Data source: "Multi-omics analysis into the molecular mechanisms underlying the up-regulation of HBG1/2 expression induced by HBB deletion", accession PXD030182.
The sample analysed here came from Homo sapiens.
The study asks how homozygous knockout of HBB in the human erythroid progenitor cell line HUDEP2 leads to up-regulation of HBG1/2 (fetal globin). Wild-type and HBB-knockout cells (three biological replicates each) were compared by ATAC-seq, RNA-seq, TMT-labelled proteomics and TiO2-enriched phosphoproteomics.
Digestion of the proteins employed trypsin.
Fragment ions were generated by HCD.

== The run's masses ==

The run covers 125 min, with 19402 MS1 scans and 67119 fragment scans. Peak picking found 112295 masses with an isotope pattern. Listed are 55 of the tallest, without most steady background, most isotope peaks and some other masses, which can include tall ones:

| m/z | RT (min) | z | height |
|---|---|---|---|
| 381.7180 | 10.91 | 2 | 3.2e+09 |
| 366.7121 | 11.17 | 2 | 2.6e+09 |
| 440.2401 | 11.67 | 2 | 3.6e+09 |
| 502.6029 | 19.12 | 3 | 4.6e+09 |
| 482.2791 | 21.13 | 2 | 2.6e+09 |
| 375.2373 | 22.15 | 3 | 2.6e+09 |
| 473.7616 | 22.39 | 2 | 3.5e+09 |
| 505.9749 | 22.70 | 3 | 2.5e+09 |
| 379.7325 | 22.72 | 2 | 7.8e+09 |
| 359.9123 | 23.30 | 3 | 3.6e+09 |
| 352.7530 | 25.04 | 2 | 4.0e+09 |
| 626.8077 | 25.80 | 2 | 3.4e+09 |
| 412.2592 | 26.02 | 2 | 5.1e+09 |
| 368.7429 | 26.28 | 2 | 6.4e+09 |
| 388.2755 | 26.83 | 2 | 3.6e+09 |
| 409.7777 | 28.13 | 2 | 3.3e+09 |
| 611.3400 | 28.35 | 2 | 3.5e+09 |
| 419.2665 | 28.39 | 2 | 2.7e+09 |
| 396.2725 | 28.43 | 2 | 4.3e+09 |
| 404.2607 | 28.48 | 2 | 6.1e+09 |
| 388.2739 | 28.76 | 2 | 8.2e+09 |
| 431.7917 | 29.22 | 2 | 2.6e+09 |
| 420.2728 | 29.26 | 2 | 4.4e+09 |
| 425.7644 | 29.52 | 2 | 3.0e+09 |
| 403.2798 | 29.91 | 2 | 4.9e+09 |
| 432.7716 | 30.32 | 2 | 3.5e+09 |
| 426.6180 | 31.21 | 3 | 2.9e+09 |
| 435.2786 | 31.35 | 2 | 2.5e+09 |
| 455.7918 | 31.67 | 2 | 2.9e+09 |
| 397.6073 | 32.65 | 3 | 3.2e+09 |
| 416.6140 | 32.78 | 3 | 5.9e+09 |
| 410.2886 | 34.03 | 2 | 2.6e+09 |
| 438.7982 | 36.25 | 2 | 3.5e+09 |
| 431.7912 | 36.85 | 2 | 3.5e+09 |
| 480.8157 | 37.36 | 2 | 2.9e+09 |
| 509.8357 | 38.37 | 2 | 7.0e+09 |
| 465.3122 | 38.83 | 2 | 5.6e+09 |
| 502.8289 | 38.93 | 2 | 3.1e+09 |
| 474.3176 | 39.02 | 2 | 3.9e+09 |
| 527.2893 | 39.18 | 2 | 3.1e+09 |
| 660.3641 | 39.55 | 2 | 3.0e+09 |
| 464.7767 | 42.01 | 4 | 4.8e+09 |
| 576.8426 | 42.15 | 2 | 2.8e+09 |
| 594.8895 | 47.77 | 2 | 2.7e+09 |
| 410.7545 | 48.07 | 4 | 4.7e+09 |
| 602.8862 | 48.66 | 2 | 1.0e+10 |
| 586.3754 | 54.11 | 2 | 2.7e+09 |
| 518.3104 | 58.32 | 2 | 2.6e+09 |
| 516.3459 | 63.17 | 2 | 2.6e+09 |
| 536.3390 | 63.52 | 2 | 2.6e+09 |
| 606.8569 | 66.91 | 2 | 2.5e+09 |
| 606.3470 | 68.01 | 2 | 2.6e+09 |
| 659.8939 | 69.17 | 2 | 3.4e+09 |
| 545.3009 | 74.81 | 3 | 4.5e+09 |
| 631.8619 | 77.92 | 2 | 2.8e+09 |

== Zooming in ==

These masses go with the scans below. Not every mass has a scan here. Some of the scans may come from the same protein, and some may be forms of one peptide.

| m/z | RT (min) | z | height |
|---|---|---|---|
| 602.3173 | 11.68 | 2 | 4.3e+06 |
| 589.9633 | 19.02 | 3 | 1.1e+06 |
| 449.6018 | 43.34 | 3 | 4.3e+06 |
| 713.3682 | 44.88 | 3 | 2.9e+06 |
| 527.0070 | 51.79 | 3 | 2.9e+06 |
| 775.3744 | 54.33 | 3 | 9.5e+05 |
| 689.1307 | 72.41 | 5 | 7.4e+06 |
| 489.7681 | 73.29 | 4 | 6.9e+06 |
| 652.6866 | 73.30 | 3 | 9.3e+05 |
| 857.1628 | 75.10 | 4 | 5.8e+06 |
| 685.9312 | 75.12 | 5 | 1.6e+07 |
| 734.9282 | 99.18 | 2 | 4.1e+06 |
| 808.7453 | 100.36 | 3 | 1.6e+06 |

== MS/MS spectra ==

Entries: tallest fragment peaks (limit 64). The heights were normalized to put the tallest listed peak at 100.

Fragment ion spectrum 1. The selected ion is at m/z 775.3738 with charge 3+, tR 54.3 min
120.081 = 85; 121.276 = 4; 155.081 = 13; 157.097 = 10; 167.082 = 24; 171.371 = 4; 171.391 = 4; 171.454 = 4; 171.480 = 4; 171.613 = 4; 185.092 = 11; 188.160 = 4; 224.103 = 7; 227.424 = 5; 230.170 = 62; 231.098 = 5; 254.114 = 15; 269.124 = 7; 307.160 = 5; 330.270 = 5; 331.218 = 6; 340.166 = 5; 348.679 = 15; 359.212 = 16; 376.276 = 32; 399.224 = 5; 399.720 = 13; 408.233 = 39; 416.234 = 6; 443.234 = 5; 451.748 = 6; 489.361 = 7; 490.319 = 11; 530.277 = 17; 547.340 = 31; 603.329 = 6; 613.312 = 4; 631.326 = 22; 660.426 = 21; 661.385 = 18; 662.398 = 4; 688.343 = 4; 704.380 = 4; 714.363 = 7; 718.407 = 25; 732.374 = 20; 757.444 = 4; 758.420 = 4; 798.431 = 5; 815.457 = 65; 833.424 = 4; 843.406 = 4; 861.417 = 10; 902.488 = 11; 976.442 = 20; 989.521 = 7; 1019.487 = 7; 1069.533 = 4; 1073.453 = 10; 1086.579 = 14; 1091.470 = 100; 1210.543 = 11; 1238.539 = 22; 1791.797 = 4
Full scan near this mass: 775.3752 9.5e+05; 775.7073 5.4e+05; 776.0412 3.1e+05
Potential peptides:
  [+229.1629]-EGNTTEDDFPSSPGNGNK[+229.1629] 99%
Protein: Pre-mRNA-splicing regulator WTAP (WTAP, Q15007)
Matched peaks: 120.081 -> immonium F; 155.081 -> internal-PG; 157.097 -> internal-PS-CO; 167.082 -> internal-PS-H2O; 185.092 -> internal-PS; 230.170 -> whole tag; 231.098 -> internal-TE; 269.124 -> internal-PGN; 331.218 -> a1; 359.212 -> b1; 376.276 -> y1; 399.720 -> y6-NH3++; 408.233 -> y6++; 416.234 -> b2; 443.234 -> y7-NH3++; 451.748 -> y7++; 490.319 -> y2; 530.277 -> b3; 547.340 -> y3; 603.329 -> a4; 613.312 -> b4-H2O; 631.326 -> b4; 661.385 -> y4; 704.380 -> a5; 714.363 -> b5-H2O; 718.407 -> y5; 732.374 -> b5; 798.431 -> y6-NH3; 815.457 -> y6; 833.424 -> a6; 843.406 -> b6-H2O; 861.417 -> b6; 902.488 -> y7; 976.442 -> b7; 989.521 -> y8; 1073.453 -> b8-H2O; 1086.579 -> y9; 1091.470 -> b8; 1210.543 -> a9; 1238.539 -> b9

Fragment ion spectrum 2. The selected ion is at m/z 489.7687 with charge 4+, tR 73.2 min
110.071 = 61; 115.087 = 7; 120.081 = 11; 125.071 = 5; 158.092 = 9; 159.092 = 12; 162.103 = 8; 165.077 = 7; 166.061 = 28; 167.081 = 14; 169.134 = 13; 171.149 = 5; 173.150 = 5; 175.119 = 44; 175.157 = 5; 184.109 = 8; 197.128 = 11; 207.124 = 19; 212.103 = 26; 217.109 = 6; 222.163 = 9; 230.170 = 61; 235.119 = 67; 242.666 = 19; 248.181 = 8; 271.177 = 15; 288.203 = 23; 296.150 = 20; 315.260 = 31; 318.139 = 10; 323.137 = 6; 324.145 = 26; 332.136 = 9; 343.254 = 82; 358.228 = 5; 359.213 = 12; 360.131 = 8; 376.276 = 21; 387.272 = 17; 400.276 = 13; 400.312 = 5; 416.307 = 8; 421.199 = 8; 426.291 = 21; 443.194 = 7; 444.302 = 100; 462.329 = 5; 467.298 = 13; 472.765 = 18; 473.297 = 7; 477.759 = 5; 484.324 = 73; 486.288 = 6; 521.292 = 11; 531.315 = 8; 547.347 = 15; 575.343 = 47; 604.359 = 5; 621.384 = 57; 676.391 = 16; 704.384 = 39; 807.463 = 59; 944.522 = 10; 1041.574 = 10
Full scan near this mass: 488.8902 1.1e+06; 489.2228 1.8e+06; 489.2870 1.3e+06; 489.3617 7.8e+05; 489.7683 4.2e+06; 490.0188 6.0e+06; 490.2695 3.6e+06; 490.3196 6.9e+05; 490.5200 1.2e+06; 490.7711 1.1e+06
Potential peptides:
  [+229.1629]-ITMEPNPHWHPVLR 99%
Protein: Alpha-ketoglutarate-dependent dioxygenase alkB homolog 3 (ALKBH3, Q96Q83)
Matched peaks: 110.071 -> immonium H; 158.092 -> y1-NH3; 159.092 -> immonium W; 169.134 -> internal-PV-CO; 175.119 -> y1; 184.109 -> internal-PN-CO; 197.128 -> internal-PV; 207.124 -> internal-PH-CO; 212.103 -> internal-PN; 230.170 -> whole tag; 235.119 -> internal-PH; 242.666 -> y4++; 271.177 -> y2-NH3; 288.203 -> y2; 296.150 -> internal-HW-CO; 315.260 -> a1; 324.145 -> internal-HW; 343.254 -> b1; 387.272 -> y3; 416.307 -> a2; 421.199 -> internal-PHW; 426.291 -> b2-H2O; 444.302 -> b2; 467.298 -> y4-NH3; 472.765 -> y7++; 484.324 -> y4; 521.292 -> y8++; 547.347 -> a3; 575.343 -> b3; 604.359 -> y5-NH3; 621.384 -> y5; 676.391 -> a4; 704.384 -> b4; 807.463 -> y6; 944.522 -> y7; 1041.574 -> y8

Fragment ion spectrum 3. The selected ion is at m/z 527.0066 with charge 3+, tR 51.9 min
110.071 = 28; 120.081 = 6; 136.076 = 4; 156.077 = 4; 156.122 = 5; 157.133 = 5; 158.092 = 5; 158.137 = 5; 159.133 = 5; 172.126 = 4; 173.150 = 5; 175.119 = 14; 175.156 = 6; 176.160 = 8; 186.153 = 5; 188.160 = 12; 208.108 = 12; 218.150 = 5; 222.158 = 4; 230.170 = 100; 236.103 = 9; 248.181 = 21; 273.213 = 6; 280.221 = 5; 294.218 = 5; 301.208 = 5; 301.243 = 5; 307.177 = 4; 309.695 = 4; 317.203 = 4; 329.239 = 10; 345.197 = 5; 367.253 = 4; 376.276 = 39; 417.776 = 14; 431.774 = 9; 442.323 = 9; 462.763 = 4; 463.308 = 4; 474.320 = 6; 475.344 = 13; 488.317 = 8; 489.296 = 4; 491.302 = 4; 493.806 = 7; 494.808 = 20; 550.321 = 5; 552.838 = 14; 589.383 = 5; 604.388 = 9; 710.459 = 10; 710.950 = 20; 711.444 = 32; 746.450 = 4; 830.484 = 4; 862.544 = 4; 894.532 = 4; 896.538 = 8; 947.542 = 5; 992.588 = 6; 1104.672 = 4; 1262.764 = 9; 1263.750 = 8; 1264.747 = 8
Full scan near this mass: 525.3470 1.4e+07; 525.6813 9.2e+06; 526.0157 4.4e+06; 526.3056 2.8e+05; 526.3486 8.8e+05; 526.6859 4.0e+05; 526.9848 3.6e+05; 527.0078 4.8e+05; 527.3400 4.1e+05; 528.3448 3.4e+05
Potential peptides:
  [+229.1629]-K[+229.1629]SSTLEVK[+229.1629] 98%
Protein: Transcription initiation factor TFIID subunit 12 (TAF12, Q16514)
Matched peaks: 230.170 -> whole tag; 294.218 -> b1++; 376.276 -> y1; 431.774 -> b4++; 475.344 -> y2; 488.317 -> b5++; 552.838 -> b6++; 604.388 -> y3; 862.544 -> b4; 992.588 -> y7; 1104.672 -> b6

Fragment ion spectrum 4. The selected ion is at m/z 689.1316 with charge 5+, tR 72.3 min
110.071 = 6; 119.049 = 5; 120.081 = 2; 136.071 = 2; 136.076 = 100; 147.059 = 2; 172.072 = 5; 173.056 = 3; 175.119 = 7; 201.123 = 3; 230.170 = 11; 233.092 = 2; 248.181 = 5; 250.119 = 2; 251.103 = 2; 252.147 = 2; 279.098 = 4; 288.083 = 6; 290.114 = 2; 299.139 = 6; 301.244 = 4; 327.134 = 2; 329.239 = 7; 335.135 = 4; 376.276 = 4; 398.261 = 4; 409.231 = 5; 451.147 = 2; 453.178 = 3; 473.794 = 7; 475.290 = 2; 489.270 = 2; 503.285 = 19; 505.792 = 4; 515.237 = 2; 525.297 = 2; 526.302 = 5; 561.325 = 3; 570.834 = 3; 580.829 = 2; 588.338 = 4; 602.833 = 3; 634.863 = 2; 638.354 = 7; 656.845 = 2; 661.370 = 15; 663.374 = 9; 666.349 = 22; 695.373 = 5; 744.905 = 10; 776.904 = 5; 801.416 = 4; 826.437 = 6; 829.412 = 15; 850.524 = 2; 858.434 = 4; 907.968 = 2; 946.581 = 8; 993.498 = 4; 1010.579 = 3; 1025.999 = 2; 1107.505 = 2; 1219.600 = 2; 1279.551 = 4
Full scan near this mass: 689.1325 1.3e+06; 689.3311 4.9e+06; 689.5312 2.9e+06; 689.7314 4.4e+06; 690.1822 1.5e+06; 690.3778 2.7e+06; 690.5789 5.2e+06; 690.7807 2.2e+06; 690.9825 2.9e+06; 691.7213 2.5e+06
Potential peptides:
  [+229.1629]-VC[+71.0371]YYYDGDIGNYYYGQGHPM[+15.9949]K[+229.1629]PHR 90%
Protein: Histone deacetylase 2 (HDAC2, Q92769)
Matched peaks: 110.071 -> immonium H; 136.076 -> immonium Y; 172.072 -> internal-GN; 173.056 -> internal-DG; 175.119 -> y1; 230.170 -> whole tag; 251.103 -> internal-YD-CO; 279.098 -> internal-YD; 288.083 -> internal-DGD; 299.139 -> internal-YY-CO; 301.244 -> a1; 327.134 -> internal-YY; 329.239 -> b1; 335.135 -> internal-GNY; 409.231 -> y3; 451.147 -> internal-YDGD; 473.794 -> y6-CH4SO++; 475.290 -> a2; 503.285 -> b2; 505.792 -> y6++; 570.834 -> y8-CH4SO++; 602.833 -> y8++; 638.354 -> a3; 663.374 -> y10-CH4SO++; 666.349 -> b3; 695.373 -> y10++; 744.905 -> y11-CH4SO++; 776.904 -> y11++; 801.416 -> a4; 826.437 -> y12-CH4SO++; 829.412 -> b4; 858.434 -> y12++; 946.581 -> y6-CH4SO; 1010.579 -> y6; 1107.505 -> b6; 1279.551 -> b8

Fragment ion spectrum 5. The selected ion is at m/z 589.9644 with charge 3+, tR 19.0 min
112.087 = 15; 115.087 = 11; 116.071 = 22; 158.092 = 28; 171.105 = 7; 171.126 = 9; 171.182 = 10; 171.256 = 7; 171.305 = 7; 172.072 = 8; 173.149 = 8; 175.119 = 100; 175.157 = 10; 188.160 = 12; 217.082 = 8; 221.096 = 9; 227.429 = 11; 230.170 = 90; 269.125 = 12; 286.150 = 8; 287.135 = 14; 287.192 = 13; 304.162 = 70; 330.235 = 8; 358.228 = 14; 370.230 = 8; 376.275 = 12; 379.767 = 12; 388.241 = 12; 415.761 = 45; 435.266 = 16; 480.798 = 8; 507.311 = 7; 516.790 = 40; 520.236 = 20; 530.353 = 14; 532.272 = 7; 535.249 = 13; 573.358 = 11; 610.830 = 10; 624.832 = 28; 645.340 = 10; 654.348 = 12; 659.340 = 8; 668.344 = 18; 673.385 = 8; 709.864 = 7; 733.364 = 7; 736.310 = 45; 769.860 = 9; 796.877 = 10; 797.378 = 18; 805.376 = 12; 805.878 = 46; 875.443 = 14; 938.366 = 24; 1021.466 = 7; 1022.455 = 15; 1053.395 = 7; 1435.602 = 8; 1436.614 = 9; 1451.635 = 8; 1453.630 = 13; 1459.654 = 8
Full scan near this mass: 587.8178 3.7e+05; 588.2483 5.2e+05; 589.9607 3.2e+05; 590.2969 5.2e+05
Potential peptides:
  [+229.1629]-QK[+229.1629]DSDSESEER 99%
Protein: Protein IWS1 homolog (IWS1, Q96ST2)
Matched peaks: 112.087 -> immonium R-NH3; 158.092 -> y1-NH3; 175.119 -> y1; 217.082 -> internal-SE; 230.170 -> whole tag; 286.150 -> y2-H2O; 287.135 -> y2-NH3; 304.162 -> y2; 330.235 -> a1; 358.228 -> b1; 415.761 -> b3++; 516.790 -> b5++; 520.236 -> y4; 624.832 -> b7++; 659.340 -> b8-H2O++; 668.344 -> b8++; 736.310 -> y6; 938.366 -> y8; 1053.395 -> y9

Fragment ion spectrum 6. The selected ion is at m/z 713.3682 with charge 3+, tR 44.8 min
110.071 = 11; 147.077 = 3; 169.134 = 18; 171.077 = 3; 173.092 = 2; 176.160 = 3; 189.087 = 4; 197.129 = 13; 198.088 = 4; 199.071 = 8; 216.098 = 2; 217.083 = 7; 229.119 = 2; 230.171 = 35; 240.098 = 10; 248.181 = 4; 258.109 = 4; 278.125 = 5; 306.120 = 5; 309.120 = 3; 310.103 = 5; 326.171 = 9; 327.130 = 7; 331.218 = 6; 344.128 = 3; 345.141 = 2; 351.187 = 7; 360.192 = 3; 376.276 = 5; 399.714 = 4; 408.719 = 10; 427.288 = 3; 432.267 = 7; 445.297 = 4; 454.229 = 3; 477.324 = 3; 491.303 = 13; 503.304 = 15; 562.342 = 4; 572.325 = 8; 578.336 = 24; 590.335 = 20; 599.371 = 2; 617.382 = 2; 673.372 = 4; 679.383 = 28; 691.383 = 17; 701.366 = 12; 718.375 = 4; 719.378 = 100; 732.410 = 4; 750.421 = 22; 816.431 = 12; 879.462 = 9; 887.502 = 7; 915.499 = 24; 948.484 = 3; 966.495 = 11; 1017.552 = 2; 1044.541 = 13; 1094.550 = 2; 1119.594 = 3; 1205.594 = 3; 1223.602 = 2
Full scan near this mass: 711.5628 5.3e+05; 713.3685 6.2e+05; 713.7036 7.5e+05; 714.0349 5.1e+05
Potential peptides:
  [+229.1629]-TTASEPVEQSEATSK[+229.1629]D 99%
Protein: Pre-mRNA-splicing regulator WTAP (WTAP, Q15007)
Matched peaks: 169.134 -> internal-PV-CO; 171.077 -> internal-TS-H2O; 173.092 -> internal-TA; 189.087 -> internal-TS; 197.129 -> internal-PV; 198.088 -> internal-QS-H2O; 199.071 -> internal-SE-H2O; 216.098 -> internal-QS; 217.083 -> internal-SE; 229.119 -> internal-VE; 230.171 -> whole tag; 240.098 -> internal-EQ-H2O; 258.109 -> internal-EQ; 326.171 -> internal-EPV; 327.130 -> internal-EQS-H2O; 331.218 -> b1; 345.141 -> internal-EQS; 427.288 -> internal-SK[+229.1629]-H2O; 432.267 -> b2; 445.297 -> internal-SK[+229.1629]; 454.229 -> internal-PVEQ; 491.303 -> y2; 503.304 -> b3; 562.342 -> a4; 572.325 -> b4-H2O; 578.336 -> y3; 590.335 -> b4; 617.382 -> internal-ATSK[+229.1629]; 679.383 -> y4; 691.383 -> a5; 701.366 -> b5-H2O; 719.378 -> b5; 732.410 -> y5-H2O; 750.421 -> y5; 816.431 -> b6; 879.462 -> y6; 887.502 -> a7; 915.499 -> b7; 948.484 -> y7-H2O; 966.495 -> y7; 1044.541 -> b8; 1094.550 -> y8; 1205.594 -> y9-H2O; 1223.602 -> y9

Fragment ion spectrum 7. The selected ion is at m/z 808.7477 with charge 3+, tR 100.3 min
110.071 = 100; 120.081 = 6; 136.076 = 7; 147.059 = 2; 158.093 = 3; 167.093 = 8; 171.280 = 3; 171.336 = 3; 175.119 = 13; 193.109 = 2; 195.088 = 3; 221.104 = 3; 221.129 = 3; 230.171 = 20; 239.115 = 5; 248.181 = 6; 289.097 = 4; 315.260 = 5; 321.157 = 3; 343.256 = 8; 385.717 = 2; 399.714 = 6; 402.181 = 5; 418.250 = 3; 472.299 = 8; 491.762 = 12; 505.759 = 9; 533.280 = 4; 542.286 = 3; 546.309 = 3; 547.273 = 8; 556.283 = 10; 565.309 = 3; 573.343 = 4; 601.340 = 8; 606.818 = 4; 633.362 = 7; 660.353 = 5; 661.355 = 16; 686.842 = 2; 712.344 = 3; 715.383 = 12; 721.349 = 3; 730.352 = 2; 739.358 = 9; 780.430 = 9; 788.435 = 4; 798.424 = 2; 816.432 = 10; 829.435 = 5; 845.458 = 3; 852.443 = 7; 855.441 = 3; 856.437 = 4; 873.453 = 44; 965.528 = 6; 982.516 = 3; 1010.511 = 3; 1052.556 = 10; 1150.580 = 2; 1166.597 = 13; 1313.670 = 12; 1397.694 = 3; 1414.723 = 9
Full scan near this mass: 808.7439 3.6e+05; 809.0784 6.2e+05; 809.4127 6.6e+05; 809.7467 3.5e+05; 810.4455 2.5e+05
Potential peptides:
  [+229.1629]-IEENTGHTFNSLLC[+71.0371]NLYR 90%
Protein: Alpha-ketoglutarate-dependent dioxygenase alkB homolog 3 (ALKBH3, Q96Q83)
Matched peaks: 110.071 -> immonium H; 120.081 -> immonium F; 136.076 -> immonium Y; 158.093 -> y1-NH3; 167.093 -> internal-GH-CO; 175.119 -> y1; 195.088 -> internal-GH; 221.104 -> internal-HT-H2O; 230.171 -> whole tag; 239.115 -> internal-HT; 289.097 -> internal-C[+71.0371]N; 315.260 -> a1; 321.157 -> y2-NH3; 343.256 -> b1; 402.181 -> internal-LC[+71.0371]N; 472.299 -> b2; 505.759 -> b7++; 547.273 -> b8-H2O++; 556.283 -> b8++; 565.309 -> y4; 573.343 -> a3; 601.340 -> b3; 686.842 -> b10++; 715.383 -> b4; 721.349 -> b11-H2O++; 730.352 -> b11++; 739.358 -> y5; 788.435 -> a5; 798.424 -> b5-H2O; 816.432 -> b5; 845.458 -> a6; 852.443 -> y6; 873.453 -> b6; 965.528 -> y7; 982.516 -> a7; 1010.511 -> b7; 1052.556 -> y8; 1166.597 -> y9; 1313.670 -> y10; 1397.694 -> y11-NH3; 1414.723 -> y11

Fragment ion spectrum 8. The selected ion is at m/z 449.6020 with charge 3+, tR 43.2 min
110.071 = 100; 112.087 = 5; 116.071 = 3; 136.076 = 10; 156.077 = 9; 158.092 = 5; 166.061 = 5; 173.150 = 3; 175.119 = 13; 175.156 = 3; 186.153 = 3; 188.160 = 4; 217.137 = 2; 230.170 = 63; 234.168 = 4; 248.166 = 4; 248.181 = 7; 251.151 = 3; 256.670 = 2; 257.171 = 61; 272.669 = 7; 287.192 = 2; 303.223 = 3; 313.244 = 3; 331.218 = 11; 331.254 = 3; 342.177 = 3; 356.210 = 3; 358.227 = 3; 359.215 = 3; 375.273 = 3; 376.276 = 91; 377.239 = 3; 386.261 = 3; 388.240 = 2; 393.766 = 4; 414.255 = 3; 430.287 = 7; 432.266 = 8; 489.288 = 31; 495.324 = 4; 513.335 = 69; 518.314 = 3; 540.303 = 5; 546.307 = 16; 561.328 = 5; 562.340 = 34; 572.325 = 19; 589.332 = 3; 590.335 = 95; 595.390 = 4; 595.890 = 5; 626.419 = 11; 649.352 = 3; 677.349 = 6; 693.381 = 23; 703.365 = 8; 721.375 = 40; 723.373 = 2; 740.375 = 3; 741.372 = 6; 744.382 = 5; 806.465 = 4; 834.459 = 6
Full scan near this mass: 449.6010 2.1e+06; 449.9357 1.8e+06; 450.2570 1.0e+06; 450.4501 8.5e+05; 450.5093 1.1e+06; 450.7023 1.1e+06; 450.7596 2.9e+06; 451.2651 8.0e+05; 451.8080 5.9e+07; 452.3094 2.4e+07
Potential peptides:
  [+229.1629]-TTGTMIHK[+229.1629] 99%
Protein: Protein mono-ADP-ribosyltransferase PARP4 (PARP4, Q9UKK3)
Matched peaks: 110.071 -> immonium H; 230.170 -> whole tag; 251.151 -> internal-IH; 257.171 -> y2++; 303.223 -> a1; 331.218 -> b1; 376.276 -> y1; 414.255 -> b2-H2O; 432.266 -> b2; 489.288 -> b3; 495.324 -> y2-H2O; 513.335 -> y2; 562.340 -> a4; 572.325 -> b4-H2O; 590.335 -> b4; 626.419 -> y3; 693.381 -> a5; 703.365 -> b5-H2O; 721.375 -> b5; 806.465 -> a6; 834.459 -> b6

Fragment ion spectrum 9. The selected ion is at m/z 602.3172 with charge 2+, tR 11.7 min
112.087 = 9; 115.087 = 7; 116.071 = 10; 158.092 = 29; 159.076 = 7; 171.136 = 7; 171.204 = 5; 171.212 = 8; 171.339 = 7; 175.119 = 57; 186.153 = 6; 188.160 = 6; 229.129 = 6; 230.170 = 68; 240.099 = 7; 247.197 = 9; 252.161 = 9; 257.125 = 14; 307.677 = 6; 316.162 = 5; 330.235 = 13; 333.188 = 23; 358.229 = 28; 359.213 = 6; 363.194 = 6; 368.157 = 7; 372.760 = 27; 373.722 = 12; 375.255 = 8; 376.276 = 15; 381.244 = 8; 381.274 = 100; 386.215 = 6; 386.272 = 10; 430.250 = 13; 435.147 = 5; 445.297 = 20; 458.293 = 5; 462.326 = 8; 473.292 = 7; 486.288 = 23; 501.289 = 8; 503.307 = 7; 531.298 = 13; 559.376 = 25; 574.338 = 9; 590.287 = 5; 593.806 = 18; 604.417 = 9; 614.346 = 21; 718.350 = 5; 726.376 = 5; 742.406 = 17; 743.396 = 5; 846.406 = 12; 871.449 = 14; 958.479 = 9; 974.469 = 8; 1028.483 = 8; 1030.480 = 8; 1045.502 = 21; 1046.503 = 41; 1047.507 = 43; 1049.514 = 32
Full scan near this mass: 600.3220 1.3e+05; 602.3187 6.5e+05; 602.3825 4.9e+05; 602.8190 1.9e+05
Potential peptides:
  [+229.1629]-QQQQESAR 99%
Protein: Pre-mRNA-splicing regulator WTAP (WTAP, Q15007)
Matched peaks: 112.087 -> immonium R-NH3; 158.092 -> y1-NH3; 175.119 -> y1; 229.129 -> y2-NH3; 230.170 -> whole tag; 316.162 -> y3-NH3; 330.235 -> a1; 333.188 -> y3; 358.229 -> b1; 458.293 -> a2; 486.288 -> b2; 590.287 -> y5; 593.806 -> precursor-NH3++; 614.346 -> b3; 718.350 -> y6; 742.406 -> b4; 846.406 -> y7; 871.449 -> b5; 958.479 -> b6

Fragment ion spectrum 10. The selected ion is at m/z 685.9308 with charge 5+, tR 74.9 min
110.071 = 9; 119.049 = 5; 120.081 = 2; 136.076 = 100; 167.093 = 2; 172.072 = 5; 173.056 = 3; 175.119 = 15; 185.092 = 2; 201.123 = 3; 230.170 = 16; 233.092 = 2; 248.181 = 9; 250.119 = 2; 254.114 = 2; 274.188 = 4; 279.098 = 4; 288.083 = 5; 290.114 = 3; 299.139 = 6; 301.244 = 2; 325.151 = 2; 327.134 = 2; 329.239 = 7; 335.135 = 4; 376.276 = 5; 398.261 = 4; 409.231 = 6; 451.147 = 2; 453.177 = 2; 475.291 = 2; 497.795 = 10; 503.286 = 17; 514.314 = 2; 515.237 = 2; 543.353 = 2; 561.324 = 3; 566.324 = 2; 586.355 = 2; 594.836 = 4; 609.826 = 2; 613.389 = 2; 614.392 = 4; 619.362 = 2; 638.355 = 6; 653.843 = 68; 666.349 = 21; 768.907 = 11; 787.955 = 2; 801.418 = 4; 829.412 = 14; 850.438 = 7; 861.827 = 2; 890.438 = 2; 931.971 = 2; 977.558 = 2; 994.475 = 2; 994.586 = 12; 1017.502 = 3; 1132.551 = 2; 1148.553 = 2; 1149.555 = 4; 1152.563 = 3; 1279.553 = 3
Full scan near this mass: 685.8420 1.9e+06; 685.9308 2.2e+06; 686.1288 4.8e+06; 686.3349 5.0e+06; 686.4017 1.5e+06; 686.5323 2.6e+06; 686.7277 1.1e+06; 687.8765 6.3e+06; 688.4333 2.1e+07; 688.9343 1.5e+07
Against scan 4, the neutral mass is about 16.00 Da lighter. The peaks in common include that scan's b1, b2, b3, b4, b8, y1 and y3. Shifted by that mass, divided by the ion's charge: that scan's y6 to 994.586, y6++ to 497.795, y8++ to 594.836, y11++ to 768.907, y12++ to 850.438.
Potential peptides:
  [+229.1629]-VC[+71.0371]YYYDGDIGNYYYGQGHPMK[+229.1629]PHR 90%
Protein: Histone deacetylase 2 (HDAC2, Q92769)
Matched peaks: 110.071 -> immonium H; 136.076 -> immonium Y; 172.072 -> internal-GN; 173.056 -> internal-DG; 175.119 -> y1; 230.170 -> whole tag; 279.098 -> internal-YD; 288.083 -> internal-DGD; 299.139 -> internal-YY-CO; 301.244 -> a1; 327.134 -> internal-YY; 329.239 -> b1; 335.135 -> internal-GNY; 409.231 -> y3; 451.147 -> internal-YDGD; 475.291 -> a2; 497.795 -> y6++; 503.286 -> b2; 566.324 -> y7++; 586.355 -> internal-PMK[+229.1629]; 594.836 -> y8++; 638.355 -> a3; 666.349 -> b3; 768.907 -> y11++; 801.418 -> a4; 829.412 -> b4; 850.438 -> y12++; 931.971 -> y13++; 977.558 -> y6-NH3; 994.586 -> y6; 1017.502 -> y15++; 1279.553 -> b8

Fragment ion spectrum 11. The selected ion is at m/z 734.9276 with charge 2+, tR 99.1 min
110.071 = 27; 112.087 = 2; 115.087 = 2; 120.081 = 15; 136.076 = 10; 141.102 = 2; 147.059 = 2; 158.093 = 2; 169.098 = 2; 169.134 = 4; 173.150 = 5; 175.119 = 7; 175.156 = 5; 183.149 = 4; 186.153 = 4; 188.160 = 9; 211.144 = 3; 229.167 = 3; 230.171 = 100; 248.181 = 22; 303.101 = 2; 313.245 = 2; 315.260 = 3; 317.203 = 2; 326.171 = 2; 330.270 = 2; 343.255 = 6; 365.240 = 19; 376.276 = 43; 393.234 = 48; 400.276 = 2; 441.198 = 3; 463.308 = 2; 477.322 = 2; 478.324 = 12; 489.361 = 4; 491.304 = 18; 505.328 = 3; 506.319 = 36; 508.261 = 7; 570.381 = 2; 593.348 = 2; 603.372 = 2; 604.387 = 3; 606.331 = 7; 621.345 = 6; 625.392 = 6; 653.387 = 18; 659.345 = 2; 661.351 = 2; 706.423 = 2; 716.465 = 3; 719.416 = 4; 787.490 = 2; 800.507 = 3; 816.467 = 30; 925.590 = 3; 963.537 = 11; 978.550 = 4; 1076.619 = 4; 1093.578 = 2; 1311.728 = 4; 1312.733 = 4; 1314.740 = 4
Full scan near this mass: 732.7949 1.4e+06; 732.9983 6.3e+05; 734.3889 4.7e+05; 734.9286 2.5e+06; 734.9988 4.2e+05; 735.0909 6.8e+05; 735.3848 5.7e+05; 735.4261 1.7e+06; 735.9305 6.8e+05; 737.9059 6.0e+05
Potential peptides:
  [+229.1629]-YIFPLDDK[+229.1629] 99%
Protein: Protein mono-ADP-ribosyltransferase PARP4 (PARP4, Q9UKK3)
Matched peaks: 120.081 -> immonium F; 136.076 -> immonium Y; 183.149 -> internal-PL-CO; 211.144 -> internal-PL; 230.171 -> whole tag; 326.171 -> internal-PLD; 365.240 -> a1; 376.276 -> y1; 393.234 -> b1; 441.198 -> internal-PLDD; 478.324 -> a2; 491.304 -> y2; 506.319 -> b2; 606.331 -> y3; 625.392 -> a3; 653.387 -> b3; 719.416 -> y4; 816.467 -> y5; 963.537 -> y6; 978.550 -> b6; 1076.619 -> y7; 1093.578 -> b7

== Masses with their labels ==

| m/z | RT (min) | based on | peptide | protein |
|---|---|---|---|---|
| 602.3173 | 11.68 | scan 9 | [+229.1629]-QQQQESAR | WTAP |
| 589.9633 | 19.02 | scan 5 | [+229.1629]-QK[+229.1629]DSDSESEER | IWS1 |
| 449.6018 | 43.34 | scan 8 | [+229.1629]-TTGTMIHK[+229.1629] | PARP4 |
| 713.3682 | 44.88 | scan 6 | [+229.1629]-TTASEPVEQSEATSK[+229.1629]D | WTAP |
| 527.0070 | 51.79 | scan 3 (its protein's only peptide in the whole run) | [+229.1629]-K[+229.1629]SSTLEVK[+229.1629] | TAF12 (rests on one peptide) |
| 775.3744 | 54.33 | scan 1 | [+229.1629]-EGNTTEDDFPSSPGNGNK[+229.1629] | WTAP |
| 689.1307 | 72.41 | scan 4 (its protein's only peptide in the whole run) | [+229.1629]-VC[+71.0371]YYYDGDIGNYYYGQGHPM[+15.9949]K[+229.1629]PHR | HDAC2 (rests on one peptide) |
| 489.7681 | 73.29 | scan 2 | [+229.1629]-ITMEPNPHWHPVLR | ALKBH3 |
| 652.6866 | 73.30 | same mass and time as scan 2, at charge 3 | [+229.1629]-ITMEPNPHWHPVLR | ALKBH3 |
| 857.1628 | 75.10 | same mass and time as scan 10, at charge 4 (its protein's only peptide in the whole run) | [+229.1629]-VC[+71.0371]YYYDGDIGNYYYGQGHPMK[+229.1629]PHR | HDAC2 (rests on one peptide) |
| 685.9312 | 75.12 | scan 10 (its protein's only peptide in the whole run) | [+229.1629]-VC[+71.0371]YYYDGDIGNYYYGQGHPMK[+229.1629]PHR | HDAC2 (rests on one peptide) |
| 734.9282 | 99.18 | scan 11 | [+229.1629]-YIFPLDDK[+229.1629] | PARP4 |
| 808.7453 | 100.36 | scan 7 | [+229.1629]-IEENTGHTFNSLLC[+71.0371]NLYR | ALKBH3 |

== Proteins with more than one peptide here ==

- Scans 1, 6 and 9: 3 peptides of Pre-mRNA-splicing regulator WTAP (WTAP, Q15007). These scans cover residues 64-71, 254-269 and 295-312 of its 396 residues.
- Scans 2 and 7: 2 peptides of Alpha-ketoglutarate-dependent dioxygenase alkB homolog 3 (ALKBH3, Q96Q83). These scans cover residues 146-159 and 165-182 of its 286 residues.
- Scans 8 and 11: 2 peptides of Protein mono-ADP-ribosyltransferase PARP4 (PARP4, Q9UKK3). These scans cover residues 657-664 and 1119-1126 of its 1724 residues.